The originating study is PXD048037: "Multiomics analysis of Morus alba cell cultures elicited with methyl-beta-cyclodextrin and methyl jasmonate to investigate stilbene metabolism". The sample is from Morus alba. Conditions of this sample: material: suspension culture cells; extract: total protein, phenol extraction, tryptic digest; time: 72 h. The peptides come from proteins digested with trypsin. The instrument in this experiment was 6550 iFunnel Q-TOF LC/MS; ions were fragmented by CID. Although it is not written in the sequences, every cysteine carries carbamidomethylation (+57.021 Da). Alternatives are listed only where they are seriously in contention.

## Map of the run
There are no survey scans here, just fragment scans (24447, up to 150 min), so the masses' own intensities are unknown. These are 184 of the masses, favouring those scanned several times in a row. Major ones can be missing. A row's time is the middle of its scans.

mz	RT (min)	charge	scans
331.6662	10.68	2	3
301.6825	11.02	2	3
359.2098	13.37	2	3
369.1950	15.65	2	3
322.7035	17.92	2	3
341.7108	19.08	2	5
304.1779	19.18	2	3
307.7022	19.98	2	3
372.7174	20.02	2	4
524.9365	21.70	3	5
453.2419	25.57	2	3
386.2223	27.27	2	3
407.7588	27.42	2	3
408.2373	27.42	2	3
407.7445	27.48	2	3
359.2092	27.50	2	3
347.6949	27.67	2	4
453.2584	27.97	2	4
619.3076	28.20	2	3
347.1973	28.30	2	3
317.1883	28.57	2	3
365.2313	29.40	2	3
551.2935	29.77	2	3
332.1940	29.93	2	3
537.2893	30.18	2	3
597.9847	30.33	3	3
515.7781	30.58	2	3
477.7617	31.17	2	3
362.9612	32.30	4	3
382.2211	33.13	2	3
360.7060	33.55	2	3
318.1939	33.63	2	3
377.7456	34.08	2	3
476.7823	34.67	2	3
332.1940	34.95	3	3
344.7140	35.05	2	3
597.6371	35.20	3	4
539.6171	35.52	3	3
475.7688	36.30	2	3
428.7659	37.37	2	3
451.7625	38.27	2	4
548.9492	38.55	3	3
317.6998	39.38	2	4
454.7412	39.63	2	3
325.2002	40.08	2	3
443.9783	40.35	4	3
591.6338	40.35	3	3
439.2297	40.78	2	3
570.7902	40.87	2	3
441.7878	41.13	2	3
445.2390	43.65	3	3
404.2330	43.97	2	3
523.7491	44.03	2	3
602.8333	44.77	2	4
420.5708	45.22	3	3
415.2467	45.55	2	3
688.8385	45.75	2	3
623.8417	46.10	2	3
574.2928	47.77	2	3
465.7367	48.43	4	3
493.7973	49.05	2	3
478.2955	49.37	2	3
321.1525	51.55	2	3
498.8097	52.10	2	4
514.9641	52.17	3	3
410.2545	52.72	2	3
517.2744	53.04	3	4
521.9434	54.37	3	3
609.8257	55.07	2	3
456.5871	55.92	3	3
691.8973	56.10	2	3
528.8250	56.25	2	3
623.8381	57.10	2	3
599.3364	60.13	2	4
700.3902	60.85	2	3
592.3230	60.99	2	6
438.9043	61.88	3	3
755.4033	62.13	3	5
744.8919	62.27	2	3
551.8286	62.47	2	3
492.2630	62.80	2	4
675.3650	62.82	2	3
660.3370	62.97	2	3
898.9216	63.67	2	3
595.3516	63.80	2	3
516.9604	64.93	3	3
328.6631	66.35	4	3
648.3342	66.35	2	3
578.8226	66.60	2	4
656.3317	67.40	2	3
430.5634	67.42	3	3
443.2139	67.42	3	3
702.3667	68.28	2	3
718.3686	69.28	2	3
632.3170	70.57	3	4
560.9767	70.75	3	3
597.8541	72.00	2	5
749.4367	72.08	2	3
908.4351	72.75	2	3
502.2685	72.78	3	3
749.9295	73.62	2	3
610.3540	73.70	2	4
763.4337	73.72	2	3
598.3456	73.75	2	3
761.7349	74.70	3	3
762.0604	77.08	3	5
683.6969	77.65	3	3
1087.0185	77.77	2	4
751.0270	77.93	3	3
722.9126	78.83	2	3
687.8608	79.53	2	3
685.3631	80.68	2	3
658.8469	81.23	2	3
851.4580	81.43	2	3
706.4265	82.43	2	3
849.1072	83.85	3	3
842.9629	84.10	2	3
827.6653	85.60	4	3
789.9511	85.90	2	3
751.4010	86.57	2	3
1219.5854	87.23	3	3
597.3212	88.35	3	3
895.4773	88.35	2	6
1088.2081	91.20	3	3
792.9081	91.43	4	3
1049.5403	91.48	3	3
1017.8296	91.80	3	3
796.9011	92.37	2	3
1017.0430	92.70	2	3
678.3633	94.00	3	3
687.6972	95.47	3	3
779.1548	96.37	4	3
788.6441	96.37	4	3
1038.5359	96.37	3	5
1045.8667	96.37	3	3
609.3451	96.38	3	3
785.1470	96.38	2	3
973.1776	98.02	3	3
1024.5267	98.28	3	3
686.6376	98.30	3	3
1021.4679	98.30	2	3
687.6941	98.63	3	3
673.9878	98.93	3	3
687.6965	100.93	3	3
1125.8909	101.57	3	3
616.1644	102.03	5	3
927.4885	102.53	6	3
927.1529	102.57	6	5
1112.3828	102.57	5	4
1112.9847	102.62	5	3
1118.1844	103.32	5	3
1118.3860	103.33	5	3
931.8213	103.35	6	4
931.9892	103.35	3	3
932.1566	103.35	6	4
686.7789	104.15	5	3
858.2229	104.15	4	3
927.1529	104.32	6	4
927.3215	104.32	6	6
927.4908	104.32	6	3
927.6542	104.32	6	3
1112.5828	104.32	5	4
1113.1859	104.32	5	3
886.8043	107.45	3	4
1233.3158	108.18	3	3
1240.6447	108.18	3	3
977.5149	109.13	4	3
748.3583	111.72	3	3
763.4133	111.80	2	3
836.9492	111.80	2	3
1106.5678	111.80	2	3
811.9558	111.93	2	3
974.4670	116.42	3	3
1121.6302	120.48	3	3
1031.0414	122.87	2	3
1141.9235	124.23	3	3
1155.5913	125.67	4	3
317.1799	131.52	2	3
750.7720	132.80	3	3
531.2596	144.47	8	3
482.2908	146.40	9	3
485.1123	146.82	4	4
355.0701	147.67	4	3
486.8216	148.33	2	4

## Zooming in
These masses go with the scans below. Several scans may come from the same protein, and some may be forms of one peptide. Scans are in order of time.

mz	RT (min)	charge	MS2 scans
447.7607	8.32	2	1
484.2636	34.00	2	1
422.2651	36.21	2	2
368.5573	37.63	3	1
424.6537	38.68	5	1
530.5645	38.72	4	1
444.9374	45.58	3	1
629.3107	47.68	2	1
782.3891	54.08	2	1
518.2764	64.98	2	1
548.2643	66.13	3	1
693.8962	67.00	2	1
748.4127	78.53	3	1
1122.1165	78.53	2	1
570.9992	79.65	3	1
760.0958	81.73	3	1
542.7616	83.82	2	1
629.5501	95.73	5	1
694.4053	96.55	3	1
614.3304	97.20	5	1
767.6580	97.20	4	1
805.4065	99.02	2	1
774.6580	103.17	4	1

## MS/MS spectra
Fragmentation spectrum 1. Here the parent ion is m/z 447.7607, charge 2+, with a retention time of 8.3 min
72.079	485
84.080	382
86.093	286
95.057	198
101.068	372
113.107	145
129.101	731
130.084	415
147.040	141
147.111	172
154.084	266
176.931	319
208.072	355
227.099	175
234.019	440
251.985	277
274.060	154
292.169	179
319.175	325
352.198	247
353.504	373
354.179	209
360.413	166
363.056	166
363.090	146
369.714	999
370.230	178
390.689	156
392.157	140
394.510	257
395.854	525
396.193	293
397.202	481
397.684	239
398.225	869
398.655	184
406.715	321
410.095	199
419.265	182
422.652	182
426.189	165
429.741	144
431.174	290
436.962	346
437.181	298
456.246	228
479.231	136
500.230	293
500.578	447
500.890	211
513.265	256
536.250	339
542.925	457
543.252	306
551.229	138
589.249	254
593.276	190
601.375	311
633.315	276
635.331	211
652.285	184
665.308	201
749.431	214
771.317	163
Fragment ions:
72.079: V immonium
84.080: K-NH3 immonium
86.093: L/I immonium
129.101: a2
130.084: y1-NH3
147.111: y1
369.714: y6^2+
398.225: y7^2+
479.231: internal HNQV
536.250: b5
601.375: y5
635.331: b6
Leading candidate: VGHNQVLK
Confidence in the match: almost certain, 98%
Runners-up: n/a
From: Putative NAD(P)H-dependent oxidoreductase 1 (L484_012247, W9RMY9, Morus notabilis)

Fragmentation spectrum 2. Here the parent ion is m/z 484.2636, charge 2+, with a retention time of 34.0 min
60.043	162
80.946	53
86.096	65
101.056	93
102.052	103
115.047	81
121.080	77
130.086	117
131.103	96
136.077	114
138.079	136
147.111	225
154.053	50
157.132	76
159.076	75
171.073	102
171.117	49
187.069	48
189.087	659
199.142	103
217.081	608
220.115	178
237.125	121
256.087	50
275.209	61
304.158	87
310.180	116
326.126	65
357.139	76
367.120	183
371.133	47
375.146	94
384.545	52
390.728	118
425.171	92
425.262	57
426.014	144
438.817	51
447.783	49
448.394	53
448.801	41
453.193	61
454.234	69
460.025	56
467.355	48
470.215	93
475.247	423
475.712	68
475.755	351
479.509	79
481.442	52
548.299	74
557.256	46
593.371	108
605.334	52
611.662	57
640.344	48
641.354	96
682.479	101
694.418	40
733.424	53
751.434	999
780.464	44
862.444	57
Fragment ions:
60.043: a1
86.096: L/I immonium
130.086: y1-NH3
136.077: Y immonium
147.111: y1
159.076: internal GT
189.087: a2
217.081: b2
310.180: y2
357.139: b4-H2O
375.146: b4
475.247: p-H2O^2+
593.371: y5
694.418: y6
733.424: y7-H2O
751.434: y7
Leading candidate: SEGTLGLYK
Confidence in the match: highly likely, 90%
Runners-up: n/a
From: Phosphate carrier protein (L484_008699, W9R8T3, Morus notabilis)

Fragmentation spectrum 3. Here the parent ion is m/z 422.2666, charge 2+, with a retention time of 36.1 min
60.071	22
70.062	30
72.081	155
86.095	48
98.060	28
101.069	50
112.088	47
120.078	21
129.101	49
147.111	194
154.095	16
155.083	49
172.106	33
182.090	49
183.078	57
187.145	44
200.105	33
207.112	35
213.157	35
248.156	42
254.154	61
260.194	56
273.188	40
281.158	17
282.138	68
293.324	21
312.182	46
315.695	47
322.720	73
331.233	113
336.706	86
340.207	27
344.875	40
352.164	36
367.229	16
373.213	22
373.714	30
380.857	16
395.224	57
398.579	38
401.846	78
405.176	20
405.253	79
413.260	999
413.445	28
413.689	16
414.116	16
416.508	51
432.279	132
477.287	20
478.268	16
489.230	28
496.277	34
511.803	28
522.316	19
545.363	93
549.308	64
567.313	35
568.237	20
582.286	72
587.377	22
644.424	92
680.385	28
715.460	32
Fragment ions:
72.081: V immonium
86.095: L/I immonium
101.069: a1
129.101: y1-H2O
147.111: y1
172.106: a2
182.090: b2-H2O
183.078: b2-NH3
200.105: b2
213.157: internal VL
260.194: y2
273.188: y5^2+
281.158: b3-H2O
282.138: b3-NH3
322.720: y6^2+
331.233: y3
395.224: b4-NH3
413.260: p-H2O^2+
432.279: y4
496.277: b5-NH3
545.363: y5
567.313: b6-NH3
644.424: y6
680.385: b7-NH3
715.460: y7
Leading candidate: QAVLTAIK
Confidence in the match: almost certain, 99%
Runners-up: n/a
From: Putative NAD(P)H-dependent oxidoreductase 1 (L484_012247, W9RMY9, Morus notabilis)

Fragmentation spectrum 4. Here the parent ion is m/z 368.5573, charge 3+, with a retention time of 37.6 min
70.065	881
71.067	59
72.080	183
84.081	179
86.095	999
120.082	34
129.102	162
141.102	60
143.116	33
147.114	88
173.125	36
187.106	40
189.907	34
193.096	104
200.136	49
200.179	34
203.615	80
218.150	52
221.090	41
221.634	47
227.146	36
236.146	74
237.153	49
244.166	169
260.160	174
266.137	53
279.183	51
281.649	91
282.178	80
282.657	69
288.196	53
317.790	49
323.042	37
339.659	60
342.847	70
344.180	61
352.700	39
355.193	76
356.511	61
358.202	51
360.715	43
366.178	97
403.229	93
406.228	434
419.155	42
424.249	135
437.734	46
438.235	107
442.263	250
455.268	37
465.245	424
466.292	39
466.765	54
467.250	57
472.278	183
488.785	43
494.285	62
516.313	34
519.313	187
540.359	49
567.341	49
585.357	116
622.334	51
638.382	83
Fragment ions:
84.081: K-NH3 immonium
86.095: L/I immonium
129.102: y1-H2O
147.114: y1
203.615: y4^2+
218.150: y2
260.160: y5^2+
344.180: internal LET
406.228: y4
472.278: b4
519.313: y5
567.341: b5-H2O
585.357: b5
Leading candidate: KLETLLSTAK
Confidence in the match: highly likely, 90%
Runners-up: n/a
From: Putative NAD(P)H-dependent oxidoreductase 1 (L484_012247, W9RMY9, Morus notabilis)
Apparently also in the isolation window: HVEVPVPTPK/3 at m/z 368.21, with y2 244.166, b3 366.178, y4 442.263, b4 465.245, y6 638.382

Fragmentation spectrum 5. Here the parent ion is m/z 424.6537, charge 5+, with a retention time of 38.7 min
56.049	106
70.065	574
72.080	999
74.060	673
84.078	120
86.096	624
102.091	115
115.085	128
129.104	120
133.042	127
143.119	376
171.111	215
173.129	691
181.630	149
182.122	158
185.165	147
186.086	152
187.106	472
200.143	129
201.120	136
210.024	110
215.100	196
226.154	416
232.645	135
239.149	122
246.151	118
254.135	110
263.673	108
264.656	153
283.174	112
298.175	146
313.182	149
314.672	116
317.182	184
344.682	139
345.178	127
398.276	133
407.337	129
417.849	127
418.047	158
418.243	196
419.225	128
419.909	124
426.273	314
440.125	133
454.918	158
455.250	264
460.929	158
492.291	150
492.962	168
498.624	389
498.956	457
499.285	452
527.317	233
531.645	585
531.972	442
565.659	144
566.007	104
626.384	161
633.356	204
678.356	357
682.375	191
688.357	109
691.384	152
Fragment ions:
70.065: P immonium
72.080: V immonium
74.060: T immonium
86.096: L/I immonium
226.154: b2
283.174: internal GPK
298.175: internal PSI
313.182: b3
344.682: y6^2+
398.276: a4
418.243: y12^3+
426.273: b4
460.929: y13^3+
498.624: y14^3+
498.956: y14^3+ isotope
527.317: b5
531.645: y15^3+
626.384: b6
682.375: y13-NH3^2+
688.357: y6
Leading candidate: KPSITVIQGPKPGKPTDLSR
Confidence in the match: highly likely, 90%
Runners-up: n/a
From: Clathrin light chain (L484_012108, W9RNL7, Morus notabilis)

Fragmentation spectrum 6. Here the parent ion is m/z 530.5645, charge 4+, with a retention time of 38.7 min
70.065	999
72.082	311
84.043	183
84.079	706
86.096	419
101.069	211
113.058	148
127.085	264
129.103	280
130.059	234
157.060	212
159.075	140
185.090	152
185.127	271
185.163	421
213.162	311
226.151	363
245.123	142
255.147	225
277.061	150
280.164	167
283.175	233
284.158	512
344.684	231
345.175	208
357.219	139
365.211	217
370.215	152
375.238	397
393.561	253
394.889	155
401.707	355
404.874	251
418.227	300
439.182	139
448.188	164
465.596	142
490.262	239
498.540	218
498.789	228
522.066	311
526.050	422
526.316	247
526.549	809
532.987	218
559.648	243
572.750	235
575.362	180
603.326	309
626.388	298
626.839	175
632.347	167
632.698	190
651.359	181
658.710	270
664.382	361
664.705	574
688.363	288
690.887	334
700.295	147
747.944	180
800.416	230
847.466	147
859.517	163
Same neutral mass as scan 5, at another charge and at about the same time. Recurring here: that scan's b2, b6, y6 and y6^2+.
Fragment ions:
70.065: P immonium
72.082: V immonium
84.043: Q-NH3 immonium
86.096: L/I immonium
226.151: b2
245.123: y2-NH3
283.175: internal GPK
344.684: y6^2+
357.219: y3-H2O
375.238: y3
490.262: y4
498.540: y19^4+
498.789: y19^4+ isotope
526.050: p-H2O^4+
575.362: b11^2+
626.388: b6
664.382: y19^3+
688.363: y6
690.887: y13^2+
Leading candidate: KPSITVIQGPKPGKPTDLSR
Confidence in the match: highly likely, 90%
Runners-up: n/a
From: Clathrin light chain (L484_012108, W9RNL7, Morus notabilis)

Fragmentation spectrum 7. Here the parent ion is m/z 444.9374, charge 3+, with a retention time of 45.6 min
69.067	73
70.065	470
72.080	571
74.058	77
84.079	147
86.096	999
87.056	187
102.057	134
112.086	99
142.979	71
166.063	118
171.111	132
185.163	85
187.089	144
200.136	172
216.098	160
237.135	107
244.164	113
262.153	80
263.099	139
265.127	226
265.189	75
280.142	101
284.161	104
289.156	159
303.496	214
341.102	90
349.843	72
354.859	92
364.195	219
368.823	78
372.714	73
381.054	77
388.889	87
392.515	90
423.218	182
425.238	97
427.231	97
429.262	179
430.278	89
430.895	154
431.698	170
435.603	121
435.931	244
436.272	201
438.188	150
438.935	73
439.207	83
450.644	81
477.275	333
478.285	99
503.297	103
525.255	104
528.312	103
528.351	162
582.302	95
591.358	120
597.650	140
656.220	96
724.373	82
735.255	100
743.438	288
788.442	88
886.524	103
Fragment ions:
70.065: P immonium
72.080: V immonium
84.079: K-NH3 immonium
86.096: L/I immonium
87.056: N immonium
166.063: b1
237.135: a2
265.127: b2
284.161: y3-NH3
364.195: b3
438.935: p-H2O^3+
477.275: b4
528.351: y5
743.438: y7
788.442: b7-NH3
886.524: b8-H2O
Leading candidate: [Formyl]-HVVLITNVKPGK
Confidence in the match: more likely than not, 80%
Runners-up: something else (less likely, 20%)
From: Putative methionine--tRNA ligase (L484_011249, W9RLU8, Morus notabilis), if the peptide is right

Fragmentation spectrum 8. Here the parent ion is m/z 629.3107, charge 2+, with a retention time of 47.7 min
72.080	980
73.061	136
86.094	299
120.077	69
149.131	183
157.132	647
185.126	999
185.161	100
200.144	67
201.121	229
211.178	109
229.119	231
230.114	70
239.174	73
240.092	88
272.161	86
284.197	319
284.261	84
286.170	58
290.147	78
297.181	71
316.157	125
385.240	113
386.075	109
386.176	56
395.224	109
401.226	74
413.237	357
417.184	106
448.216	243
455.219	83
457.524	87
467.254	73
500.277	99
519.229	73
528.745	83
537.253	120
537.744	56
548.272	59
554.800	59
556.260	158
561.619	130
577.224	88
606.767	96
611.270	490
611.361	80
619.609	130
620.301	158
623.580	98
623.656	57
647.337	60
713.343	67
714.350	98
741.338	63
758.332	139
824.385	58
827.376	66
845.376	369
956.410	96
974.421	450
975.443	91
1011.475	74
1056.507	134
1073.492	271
Fragment ions:
72.080: V immonium
86.094: L/I immonium
157.132: a2
185.126: b2
229.119: internal VE
284.197: b3
290.147: y2
395.224: b4-H2O
413.237: b4
448.216: y4
500.277: b5
528.745: y9-NH3^2+
537.253: y9^2+
611.270: y5
620.301: p-H2O^2+
647.337: b6
758.332: y6
827.376: y7-H2O
845.376: y7
956.410: y8-H2O
974.421: y8
1073.492: y9
Leading candidate: ALVESFYGTDR
Confidence in the match: almost certain, 99%
Runners-up: n/a
From: Plastid-lipid-associated protein (L484_014140, W9R965, Morus notabilis)

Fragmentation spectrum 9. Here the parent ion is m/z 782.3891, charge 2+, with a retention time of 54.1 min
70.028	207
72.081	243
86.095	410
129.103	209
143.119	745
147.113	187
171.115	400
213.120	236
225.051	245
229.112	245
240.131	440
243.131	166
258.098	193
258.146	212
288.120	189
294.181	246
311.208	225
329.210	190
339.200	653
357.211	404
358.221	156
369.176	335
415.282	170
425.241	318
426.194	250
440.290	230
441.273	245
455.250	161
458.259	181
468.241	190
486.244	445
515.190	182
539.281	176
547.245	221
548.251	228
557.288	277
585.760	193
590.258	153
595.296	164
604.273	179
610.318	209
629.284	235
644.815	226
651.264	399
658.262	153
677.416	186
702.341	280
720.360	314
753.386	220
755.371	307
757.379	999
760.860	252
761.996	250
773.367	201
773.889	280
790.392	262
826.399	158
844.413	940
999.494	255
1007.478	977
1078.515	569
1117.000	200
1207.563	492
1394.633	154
Fragment ions:
72.081: V immonium
86.095: L/I immonium
129.103: y1-H2O
143.119: a2
147.113: y1
171.115: b2
240.131: b3-H2O
258.146: b3
339.200: b4-H2O
357.211: b4
468.241: b5-H2O
539.281: b6-H2O
547.245: y6
557.288: b6
604.273: y12^2+
644.815: y13-H2O^2+
702.341: b7-H2O
720.360: b7
757.379: y8
773.367: p-H2O^2+
826.399: y9-H2O
844.413: y9
1007.478: y10
1078.515: y11
1207.563: y12
Leading candidate: GISVEAYSPLGGGDNK
Confidence in the match: almost certain, 99%
Runners-up: n/a
From: Putative NAD(P)H-dependent oxidoreductase 1 (L484_012247, W9RMY9, Morus notabilis)

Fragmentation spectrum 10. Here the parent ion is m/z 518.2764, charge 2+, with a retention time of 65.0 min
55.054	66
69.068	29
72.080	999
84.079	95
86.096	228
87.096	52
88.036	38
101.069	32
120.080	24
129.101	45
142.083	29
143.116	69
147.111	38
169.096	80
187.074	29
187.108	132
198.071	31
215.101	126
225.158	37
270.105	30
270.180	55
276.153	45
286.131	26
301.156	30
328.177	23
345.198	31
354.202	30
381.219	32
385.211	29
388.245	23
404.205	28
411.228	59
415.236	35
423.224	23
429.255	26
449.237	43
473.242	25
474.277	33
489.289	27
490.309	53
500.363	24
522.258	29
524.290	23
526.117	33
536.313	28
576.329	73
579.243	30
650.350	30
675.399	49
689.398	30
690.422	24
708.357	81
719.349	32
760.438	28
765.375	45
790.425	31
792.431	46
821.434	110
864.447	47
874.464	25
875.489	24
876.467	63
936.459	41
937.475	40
Fragment ions:
72.080: V immonium
86.096: L/I immonium
120.080: F immonium
129.101: y1-H2O
147.111: y1
187.108: a2
215.101: b2
276.153: y2
385.211: b4
411.228: y7^2+
423.224: y3
536.313: y4
708.357: y6
821.434: y7
936.459: y8
Leading candidate: VDLGDIFEK
Confidence in the match: highly likely, 90%
Runners-up: n/a
From: Putative methionine--tRNA ligase (L484_011249, W9RLU8, Morus notabilis)

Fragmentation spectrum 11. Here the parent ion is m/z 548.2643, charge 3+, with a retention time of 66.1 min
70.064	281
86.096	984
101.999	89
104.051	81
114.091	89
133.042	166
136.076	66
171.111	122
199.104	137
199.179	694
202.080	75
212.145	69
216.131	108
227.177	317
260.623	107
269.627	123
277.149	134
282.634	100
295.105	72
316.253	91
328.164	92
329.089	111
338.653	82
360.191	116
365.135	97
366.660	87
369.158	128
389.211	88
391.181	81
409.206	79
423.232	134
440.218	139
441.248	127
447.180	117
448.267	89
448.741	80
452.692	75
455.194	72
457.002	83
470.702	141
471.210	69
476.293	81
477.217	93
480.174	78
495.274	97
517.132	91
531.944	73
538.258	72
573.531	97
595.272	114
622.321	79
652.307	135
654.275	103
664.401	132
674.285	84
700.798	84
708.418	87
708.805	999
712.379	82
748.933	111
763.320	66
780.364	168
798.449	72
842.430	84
Fragment ions:
70.064: P immonium
86.096: L/I immonium
104.051: M immonium
133.042: C(cam) immonium
199.179: a2
227.177: b2
423.232: y3
470.702: y8^2+
477.217: internal PTFM
538.258: y4
595.272: y5
652.307: y6
708.805: y12^2+
780.364: y7
Leading candidate: IIPTFMCQGGDFTR
Confidence in the match: almost certain, 99%
Runners-up: n/a
From: Peptidyl-prolyl cis-trans isomerase (L484_024532, W9RQR8, Morus notabilis)

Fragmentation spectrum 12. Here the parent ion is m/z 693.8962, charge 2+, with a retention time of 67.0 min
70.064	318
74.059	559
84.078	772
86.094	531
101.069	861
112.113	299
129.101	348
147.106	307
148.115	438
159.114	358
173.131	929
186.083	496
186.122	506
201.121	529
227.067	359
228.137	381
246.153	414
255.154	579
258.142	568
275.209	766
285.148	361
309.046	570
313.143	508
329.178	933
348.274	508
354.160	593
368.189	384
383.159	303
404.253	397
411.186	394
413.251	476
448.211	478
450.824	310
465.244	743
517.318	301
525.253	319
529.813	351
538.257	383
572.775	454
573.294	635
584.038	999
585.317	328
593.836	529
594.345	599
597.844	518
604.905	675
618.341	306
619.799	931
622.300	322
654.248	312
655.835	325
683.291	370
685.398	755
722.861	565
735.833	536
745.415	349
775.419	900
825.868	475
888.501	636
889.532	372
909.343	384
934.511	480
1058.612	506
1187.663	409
Fragment ions:
74.059: a1
86.094: L/I immonium
101.069: Q immonium
129.101: y1-H2O
173.131: a2
201.121: b2
275.209: y2
329.178: b3
368.189: b4-H2O
404.253: y3
529.813: y9^2+
585.317: y10-NH3^2+
593.836: y10^2+
775.419: y6
888.501: y7
1058.612: y9
Leading candidate: TVQGLIEELEKK
Confidence in the match: almost certain, 99%
Runners-up: n/a
From: RuBisCO large subunit-binding protein subunit alpha (L484_007494, W9SAI5, Morus notabilis)

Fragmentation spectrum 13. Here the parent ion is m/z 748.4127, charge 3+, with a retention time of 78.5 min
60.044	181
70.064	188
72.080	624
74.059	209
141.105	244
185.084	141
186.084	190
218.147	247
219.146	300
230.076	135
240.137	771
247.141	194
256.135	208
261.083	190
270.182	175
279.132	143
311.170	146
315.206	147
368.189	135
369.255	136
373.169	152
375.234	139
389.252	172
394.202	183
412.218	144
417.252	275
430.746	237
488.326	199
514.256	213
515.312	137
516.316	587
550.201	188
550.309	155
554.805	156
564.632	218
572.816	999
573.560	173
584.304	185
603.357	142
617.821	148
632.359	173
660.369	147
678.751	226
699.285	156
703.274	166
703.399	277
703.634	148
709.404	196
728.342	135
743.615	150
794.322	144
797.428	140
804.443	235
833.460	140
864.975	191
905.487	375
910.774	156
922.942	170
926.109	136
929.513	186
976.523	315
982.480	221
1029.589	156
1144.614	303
Fragment ions:
70.064: P immonium
72.080: V immonium
74.059: y1^2+
218.147: y2
219.146: a2
247.141: b2
270.182: internal VGL
311.170: internal APAA
373.169: internal AATE
516.316: b5
572.816: y12^2+
632.359: y6
703.399: y7
804.443: y8
905.487: y9
929.513: b10
976.523: y10
1144.614: y12
Leading candidate: VFVGLPTTGGVAPAATTAATELAK
Confidence in the match: highly likely, 90%
Runners-up: n/a
From: Phosphate carrier protein (L484_008699, W9R8T3, Morus notabilis)

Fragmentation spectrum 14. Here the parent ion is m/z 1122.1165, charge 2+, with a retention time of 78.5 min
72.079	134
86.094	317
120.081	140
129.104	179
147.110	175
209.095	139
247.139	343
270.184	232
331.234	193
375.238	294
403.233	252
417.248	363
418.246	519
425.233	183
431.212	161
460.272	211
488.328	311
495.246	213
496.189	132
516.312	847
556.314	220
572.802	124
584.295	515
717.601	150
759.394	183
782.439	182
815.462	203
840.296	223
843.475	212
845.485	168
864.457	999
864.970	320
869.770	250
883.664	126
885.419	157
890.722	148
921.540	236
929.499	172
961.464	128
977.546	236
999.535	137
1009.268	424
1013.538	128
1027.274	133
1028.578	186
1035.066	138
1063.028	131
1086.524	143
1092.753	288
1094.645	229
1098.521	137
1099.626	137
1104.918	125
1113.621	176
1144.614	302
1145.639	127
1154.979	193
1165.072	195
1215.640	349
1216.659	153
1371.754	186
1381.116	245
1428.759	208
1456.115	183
Same neutral mass as scan 13, at another charge and at about the same time. The peaks in common include that scan's b2, b5, b10, y12 and y12^2+.
Fragment ions:
72.079: V immonium
86.094: L/I immonium
120.081: F immonium
147.110: y1
247.139: b2
331.234: y3
375.238: a4
403.233: b4
417.248: internal FVGL
460.272: y4
516.312: b5
572.802: y12^2+
815.462: b8
864.457: y19^2+
929.499: b10
1028.578: b11
1099.626: b12
1113.621: p-NH3^2+
1144.614: y12
1215.640: y13
1371.754: y15
1428.759: y16
Leading candidate: VFVGLPTTGGVAPAATTAATELAK
Confidence in the match: highly likely, 90%
Runners-up: n/a
From: Phosphate carrier protein (L484_008699, W9R8T3, Morus notabilis)

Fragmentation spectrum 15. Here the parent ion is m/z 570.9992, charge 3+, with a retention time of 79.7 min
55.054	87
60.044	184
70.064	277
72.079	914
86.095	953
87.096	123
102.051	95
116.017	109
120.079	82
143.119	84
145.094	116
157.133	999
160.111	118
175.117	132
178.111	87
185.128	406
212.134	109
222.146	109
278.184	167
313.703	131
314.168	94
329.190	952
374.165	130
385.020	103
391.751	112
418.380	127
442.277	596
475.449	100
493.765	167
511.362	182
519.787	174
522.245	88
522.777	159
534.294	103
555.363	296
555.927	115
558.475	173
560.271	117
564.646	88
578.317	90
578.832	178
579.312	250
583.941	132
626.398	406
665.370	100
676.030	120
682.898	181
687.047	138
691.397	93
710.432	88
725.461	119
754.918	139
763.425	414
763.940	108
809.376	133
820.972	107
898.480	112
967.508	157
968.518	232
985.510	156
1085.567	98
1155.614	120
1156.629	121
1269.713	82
Fragment ions:
72.079: V immonium
86.095: L/I immonium
143.119: a2
175.117: y1
578.832: y9^2+
967.508: b10
968.518: b10 isotope
Leading candidate: GILQAAVQGELWRLR isolated at M+1
Confidence in the match: less likely, 25%
Runners-up: something else (more likely than not, 75%)
From: Alpha-amylase (L484_006340, W9S839, Morus notabilis), if the peptide is right

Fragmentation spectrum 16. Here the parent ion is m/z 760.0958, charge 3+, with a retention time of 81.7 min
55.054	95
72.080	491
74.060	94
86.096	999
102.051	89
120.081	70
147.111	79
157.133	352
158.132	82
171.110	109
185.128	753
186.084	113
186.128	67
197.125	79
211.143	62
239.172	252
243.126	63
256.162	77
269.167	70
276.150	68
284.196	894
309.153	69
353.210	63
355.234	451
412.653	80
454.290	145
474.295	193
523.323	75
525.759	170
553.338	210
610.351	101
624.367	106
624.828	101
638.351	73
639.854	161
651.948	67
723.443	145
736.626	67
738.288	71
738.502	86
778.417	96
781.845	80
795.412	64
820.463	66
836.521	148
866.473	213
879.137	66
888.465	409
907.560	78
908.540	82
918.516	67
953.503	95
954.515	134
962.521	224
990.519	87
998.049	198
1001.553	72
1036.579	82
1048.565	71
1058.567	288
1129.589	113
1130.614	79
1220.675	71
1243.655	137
Fragment ions:
72.080: V immonium
74.060: y1^2+
86.096: L/I immonium
147.111: y1
157.133: a2
185.128: b2
284.196: b3
355.234: b4
474.295: y4
523.323: b6
610.351: b7
723.443: b8
778.417: y15^2+
836.521: b9
888.465: y8
907.560: b10
953.503: y19-H2O^2+
962.521: y19^2+
998.049: y20^2+
1001.553: y9
1058.567: y10
1129.589: y11
1243.655: y12
Leading candidate: ALVAPASLIAQNAGIEGEVVVEK
Confidence in the match: almost certain, 99%
Runners-up: n/a
From: RuBisCO large subunit-binding protein subunit alpha (L484_007494, W9SAI5, Morus notabilis)

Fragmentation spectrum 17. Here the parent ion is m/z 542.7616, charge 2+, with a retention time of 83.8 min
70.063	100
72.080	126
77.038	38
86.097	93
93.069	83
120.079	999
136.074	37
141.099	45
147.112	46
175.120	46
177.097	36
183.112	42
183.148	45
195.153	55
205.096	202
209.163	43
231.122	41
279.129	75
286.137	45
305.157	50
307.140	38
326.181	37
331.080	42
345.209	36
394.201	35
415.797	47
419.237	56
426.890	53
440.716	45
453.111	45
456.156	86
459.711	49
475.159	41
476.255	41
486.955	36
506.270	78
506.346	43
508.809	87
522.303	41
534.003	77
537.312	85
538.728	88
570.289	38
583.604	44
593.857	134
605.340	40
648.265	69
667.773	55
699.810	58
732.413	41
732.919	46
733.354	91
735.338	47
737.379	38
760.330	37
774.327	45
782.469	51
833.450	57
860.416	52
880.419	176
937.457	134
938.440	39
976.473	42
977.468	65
Fragment ions:
120.079: F immonium
136.074: Y immonium
147.112: y1
205.096: b2
440.716: y6^2+
570.289: y4
733.354: y5
880.419: y6
937.457: y7
Leading candidate: FGFYEFFK
Confidence in the match: almost certain, 98%
Runners-up: n/a
From: Phosphate carrier protein (L484_008699, W9R8T3, Morus notabilis)

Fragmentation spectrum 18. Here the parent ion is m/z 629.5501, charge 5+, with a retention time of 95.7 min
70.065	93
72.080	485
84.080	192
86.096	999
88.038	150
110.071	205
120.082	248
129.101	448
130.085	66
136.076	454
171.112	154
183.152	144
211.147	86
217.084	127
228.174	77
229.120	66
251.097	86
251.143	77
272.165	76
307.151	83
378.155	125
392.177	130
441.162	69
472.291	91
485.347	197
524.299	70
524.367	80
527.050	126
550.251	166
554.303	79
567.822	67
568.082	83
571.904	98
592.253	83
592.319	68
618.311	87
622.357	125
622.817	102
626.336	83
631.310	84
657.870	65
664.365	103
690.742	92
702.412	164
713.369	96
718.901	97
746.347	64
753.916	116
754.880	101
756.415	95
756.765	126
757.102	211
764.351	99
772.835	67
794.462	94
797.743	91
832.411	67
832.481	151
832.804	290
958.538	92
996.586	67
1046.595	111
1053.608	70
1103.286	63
Fragment ions:
70.065: P immonium
72.080: V immonium
84.080: K-NH3 immonium
86.096: L/I immonium
88.038: D immonium
110.071: H immonium
120.082: F immonium
130.085: y1-NH3
136.076: Y immonium
171.112: b2
183.152: internal PI-CO
211.147: internal PI
217.084: internal TD
229.120: internal DL
272.165: b3
485.347: y4
550.251: b5
631.310: b6-H2O
702.412: y6-NH3
746.347: b7-H2O
764.351: b7
832.481: y21^3+
1046.595: y9
Leading candidate: LGTDYVDLYLIHWPVALKPETSFPIKK
Confidence in the match: highly likely, 90%
Runners-up: n/a
From: Putative NAD(P)H-dependent oxidoreductase 1 (L484_012247, W9RMY9, Morus notabilis)

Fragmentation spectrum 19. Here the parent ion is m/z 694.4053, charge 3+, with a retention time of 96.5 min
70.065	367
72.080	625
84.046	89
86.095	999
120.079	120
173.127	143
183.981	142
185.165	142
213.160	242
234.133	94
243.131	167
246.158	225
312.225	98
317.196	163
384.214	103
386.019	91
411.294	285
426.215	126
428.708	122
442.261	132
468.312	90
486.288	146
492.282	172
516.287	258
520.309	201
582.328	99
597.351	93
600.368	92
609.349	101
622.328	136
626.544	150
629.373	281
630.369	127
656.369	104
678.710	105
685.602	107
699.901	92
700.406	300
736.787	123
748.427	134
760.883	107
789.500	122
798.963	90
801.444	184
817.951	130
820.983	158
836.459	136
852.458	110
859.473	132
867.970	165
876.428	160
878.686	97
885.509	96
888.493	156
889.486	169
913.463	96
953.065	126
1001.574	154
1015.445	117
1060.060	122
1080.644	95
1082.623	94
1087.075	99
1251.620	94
Fragment ions:
72.080: V immonium
86.095: L/I immonium
185.165: a2
213.160: b2
246.158: y2
312.225: b3
317.196: y3
411.294: b4
468.312: b5
492.282: y10-H2O^2+
516.287: y5
629.373: y6
699.901: y15^2+
700.406: y7
801.444: y8
885.509: y20^2+
888.493: y9
1001.574: y10
1080.644: b13
1082.623: y11-H2O
Leading candidate: IVVVGAGSAGLGVLSTAIQAAAR
Confidence in the match: almost certain, 99%
Runners-up: n/a
From: Malic enzyme (L484_006551, W9SLQ6, Morus notabilis)

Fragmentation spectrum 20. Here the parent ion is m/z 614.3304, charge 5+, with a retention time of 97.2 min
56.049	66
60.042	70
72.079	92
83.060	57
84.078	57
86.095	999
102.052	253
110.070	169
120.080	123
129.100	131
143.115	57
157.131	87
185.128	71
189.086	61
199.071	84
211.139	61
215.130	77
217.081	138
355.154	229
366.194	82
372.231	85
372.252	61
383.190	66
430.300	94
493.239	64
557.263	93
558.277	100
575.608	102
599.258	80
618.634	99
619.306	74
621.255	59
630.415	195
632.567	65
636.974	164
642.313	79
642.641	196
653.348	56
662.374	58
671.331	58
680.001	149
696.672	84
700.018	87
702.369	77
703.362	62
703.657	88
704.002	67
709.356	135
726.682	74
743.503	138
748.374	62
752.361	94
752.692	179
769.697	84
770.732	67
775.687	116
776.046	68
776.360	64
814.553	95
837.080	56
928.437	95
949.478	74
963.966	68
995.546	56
Fragment ions:
86.095: L/I immonium
110.070: H immonium
120.080: F immonium
355.154: b6^2+
372.252: y7^2+
383.190: internal PLGD
430.300: y4
493.239: b8^2+
557.263: b9^2+
599.258: b10-NH3^2+
618.634: b16^3+
630.415: y6
642.313: b17^3+
680.001: b18^3+
743.503: y7
776.360: b13-NH3^2+
814.553: y8
Leading candidate: HFDTAHIYQTEKPLGDAISEALSLGLIK
Confidence in the match: highly likely, 90%
Runners-up: n/a
From: Putative NAD(P)H-dependent oxidoreductase 1 (L484_012247, W9RMY9, Morus notabilis)

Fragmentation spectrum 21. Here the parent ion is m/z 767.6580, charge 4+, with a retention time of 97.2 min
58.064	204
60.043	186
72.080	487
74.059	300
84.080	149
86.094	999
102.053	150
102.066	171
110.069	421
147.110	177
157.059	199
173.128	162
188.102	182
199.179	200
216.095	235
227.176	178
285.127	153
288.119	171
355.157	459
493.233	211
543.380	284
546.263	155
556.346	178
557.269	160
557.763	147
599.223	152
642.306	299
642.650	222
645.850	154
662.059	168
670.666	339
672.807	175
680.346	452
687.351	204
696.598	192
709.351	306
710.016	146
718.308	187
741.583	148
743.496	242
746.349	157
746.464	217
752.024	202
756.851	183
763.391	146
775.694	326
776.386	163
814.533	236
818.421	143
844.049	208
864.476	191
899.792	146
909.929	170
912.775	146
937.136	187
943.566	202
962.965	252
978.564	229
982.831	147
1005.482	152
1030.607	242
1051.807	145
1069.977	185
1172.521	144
Same neutral mass as scan 20, in a different charge state and at about the same time. The peaks in common include that scan's b6^2+, b8^2+, b9^2+, b17^3+ and y7.
Fragment ions:
60.043: S immonium
74.059: y1^2+
84.080: K-NH3 immonium
86.094: L/I immonium
102.053: E immonium
110.069: H immonium
147.110: y1
285.127: b2
288.119: internal DTA
355.157: b6^2+
493.233: b8^2+
543.380: y5
557.269: b9^2+
642.306: b17^3+
743.496: y7
752.024: b20^3+
763.391: p-NH3^4+
775.694: b21^3+
814.533: y8
943.566: y9
962.965: b17^2+
1030.607: y10
Leading candidate: HFDTAHIYQTEKPLGDAISEALSLGLIK
Confidence in the match: highly likely, 90%
Runners-up: n/a
From: Putative NAD(P)H-dependent oxidoreductase 1 (L484_012247, W9RMY9, Morus notabilis)

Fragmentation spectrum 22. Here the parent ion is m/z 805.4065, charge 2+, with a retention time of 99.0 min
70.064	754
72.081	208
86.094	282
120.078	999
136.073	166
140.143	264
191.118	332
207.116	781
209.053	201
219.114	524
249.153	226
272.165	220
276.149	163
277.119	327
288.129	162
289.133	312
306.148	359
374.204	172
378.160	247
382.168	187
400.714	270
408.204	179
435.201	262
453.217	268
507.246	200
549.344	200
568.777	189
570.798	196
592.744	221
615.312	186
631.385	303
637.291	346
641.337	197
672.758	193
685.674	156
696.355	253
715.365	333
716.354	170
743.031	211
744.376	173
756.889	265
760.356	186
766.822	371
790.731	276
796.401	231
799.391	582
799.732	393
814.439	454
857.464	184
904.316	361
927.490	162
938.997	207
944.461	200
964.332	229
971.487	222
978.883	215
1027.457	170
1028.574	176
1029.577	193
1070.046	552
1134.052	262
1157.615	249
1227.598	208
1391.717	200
Fragment ions:
72.081: V immonium
120.078: F immonium
136.073: Y immonium
191.118: a2
219.114: b2
306.148: b3
435.201: b4-H2O
453.217: b4
570.798: y9-NH3^2+
696.355: y11^2+
715.365: y5
796.401: b7
814.439: y6
1028.574: y8
1029.577: y8 isotope
1157.615: y9
1391.717: y11
Leading candidate: FASFETIVEYIYK
Confidence in the match: highly likely, 90%
Runners-up: n/a
From: Phosphate carrier protein (L484_008699, W9R8T3, Morus notabilis)

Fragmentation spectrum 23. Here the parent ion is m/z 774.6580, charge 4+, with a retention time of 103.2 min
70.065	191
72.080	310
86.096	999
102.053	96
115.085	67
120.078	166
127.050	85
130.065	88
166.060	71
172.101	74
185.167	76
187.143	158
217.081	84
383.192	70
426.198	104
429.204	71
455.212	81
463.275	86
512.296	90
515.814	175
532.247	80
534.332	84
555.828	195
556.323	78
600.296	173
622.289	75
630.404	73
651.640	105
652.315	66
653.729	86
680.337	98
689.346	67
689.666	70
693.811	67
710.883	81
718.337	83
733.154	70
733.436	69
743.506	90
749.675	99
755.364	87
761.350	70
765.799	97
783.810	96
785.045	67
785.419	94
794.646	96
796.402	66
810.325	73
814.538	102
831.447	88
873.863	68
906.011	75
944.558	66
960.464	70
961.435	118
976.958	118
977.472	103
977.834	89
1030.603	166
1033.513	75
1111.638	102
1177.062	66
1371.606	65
Fragment ions: -
Leading candidate: no peptide assigned

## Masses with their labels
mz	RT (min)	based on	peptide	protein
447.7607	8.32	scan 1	VGHNQVLK	Putative NAD(P)H-dependent oxidoreductase 1 (W9RMY9)
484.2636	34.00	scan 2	SEGTLGLYK	Phosphate carrier protein (W9R8T3)
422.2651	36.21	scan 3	QAVLTAIK	Putative NAD(P)H-dependent oxidoreductase 1 (W9RMY9)
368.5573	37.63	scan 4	KLETLLSTAK	Putative NAD(P)H-dependent oxidoreductase 1 (W9RMY9)
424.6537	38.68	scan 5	KPSITVIQGPKPGKPTDLSR	Clathrin light chain (W9RNL7)
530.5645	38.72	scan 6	KPSITVIQGPKPGKPTDLSR	Clathrin light chain (W9RNL7)
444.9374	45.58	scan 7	[Formyl]-HVVLITNVKPGK (uncertain)	Putative methionine--tRNA ligase (W9RLU8), if the peptide is right
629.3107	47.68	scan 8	ALVESFYGTDR	Plastid-lipid-associated protein (W9R965)
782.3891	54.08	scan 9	GISVEAYSPLGGGDNK	Putative NAD(P)H-dependent oxidoreductase 1 (W9RMY9)
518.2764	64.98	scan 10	VDLGDIFEK	Putative methionine--tRNA ligase (W9RLU8)
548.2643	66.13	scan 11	IIPTFMCQGGDFTR	Peptidyl-prolyl cis-trans isomerase (W9RQR8)
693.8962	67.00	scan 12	TVQGLIEELEKK	RuBisCO large subunit-binding protein subunit alpha (W9SAI5)
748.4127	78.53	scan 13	VFVGLPTTGGVAPAATTAATELAK	Phosphate carrier protein (W9R8T3)
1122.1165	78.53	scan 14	VFVGLPTTGGVAPAATTAATELAK	Phosphate carrier protein (W9R8T3)
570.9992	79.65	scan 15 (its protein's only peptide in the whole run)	GILQAAVQGELWRLR isolated at M+1 (only a guess)	Alpha-amylase (W9S839), if the peptide is right (rests on one peptide)
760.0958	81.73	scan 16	ALVAPASLIAQNAGIEGEVVVEK	RuBisCO large subunit-binding protein subunit alpha (W9SAI5)
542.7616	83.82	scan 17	FGFYEFFK	Phosphate carrier protein (W9R8T3)
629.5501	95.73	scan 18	LGTDYVDLYLIHWPVALKPETSFPIKK	Putative NAD(P)H-dependent oxidoreductase 1 (W9RMY9)
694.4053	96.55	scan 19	IVVVGAGSAGLGVLSTAIQAAAR	Malic enzyme (W9SLQ6)
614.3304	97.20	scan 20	HFDTAHIYQTEKPLGDAISEALSLGLIK	Putative NAD(P)H-dependent oxidoreductase 1 (W9RMY9)
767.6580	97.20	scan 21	HFDTAHIYQTEKPLGDAISEALSLGLIK	Putative NAD(P)H-dependent oxidoreductase 1 (W9RMY9)
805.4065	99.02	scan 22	FASFETIVEYIYK	Phosphate carrier protein (W9R8T3)
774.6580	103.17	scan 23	no label	-

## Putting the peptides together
- Scans 1, 3, 4, 9, 18, 20 and 21: 6 peptides of Putative NAD(P)H-dependent oxidoreductase 1 (L484_012247, W9RMY9, Morus notabilis). These scans cover residues 37-44, 49-76, 108-134, 170-179, 206-221 and 230-237 of its 323 residues.
- Scans 2, 13, 14, 17 and 22: 4 peptides of Phosphate carrier protein (L484_008699, W9R8T3, Morus notabilis). These scans cover residues 146-153, 218-226, 243-255 and 347-370 of its 371 residues.
- Scans 12 and 16: 2 peptides of RuBisCO large subunit-binding protein subunit alpha (L484_007494, W9SAI5, Morus notabilis). These scans cover residues 166-177 and 491-513 of its 585 residues.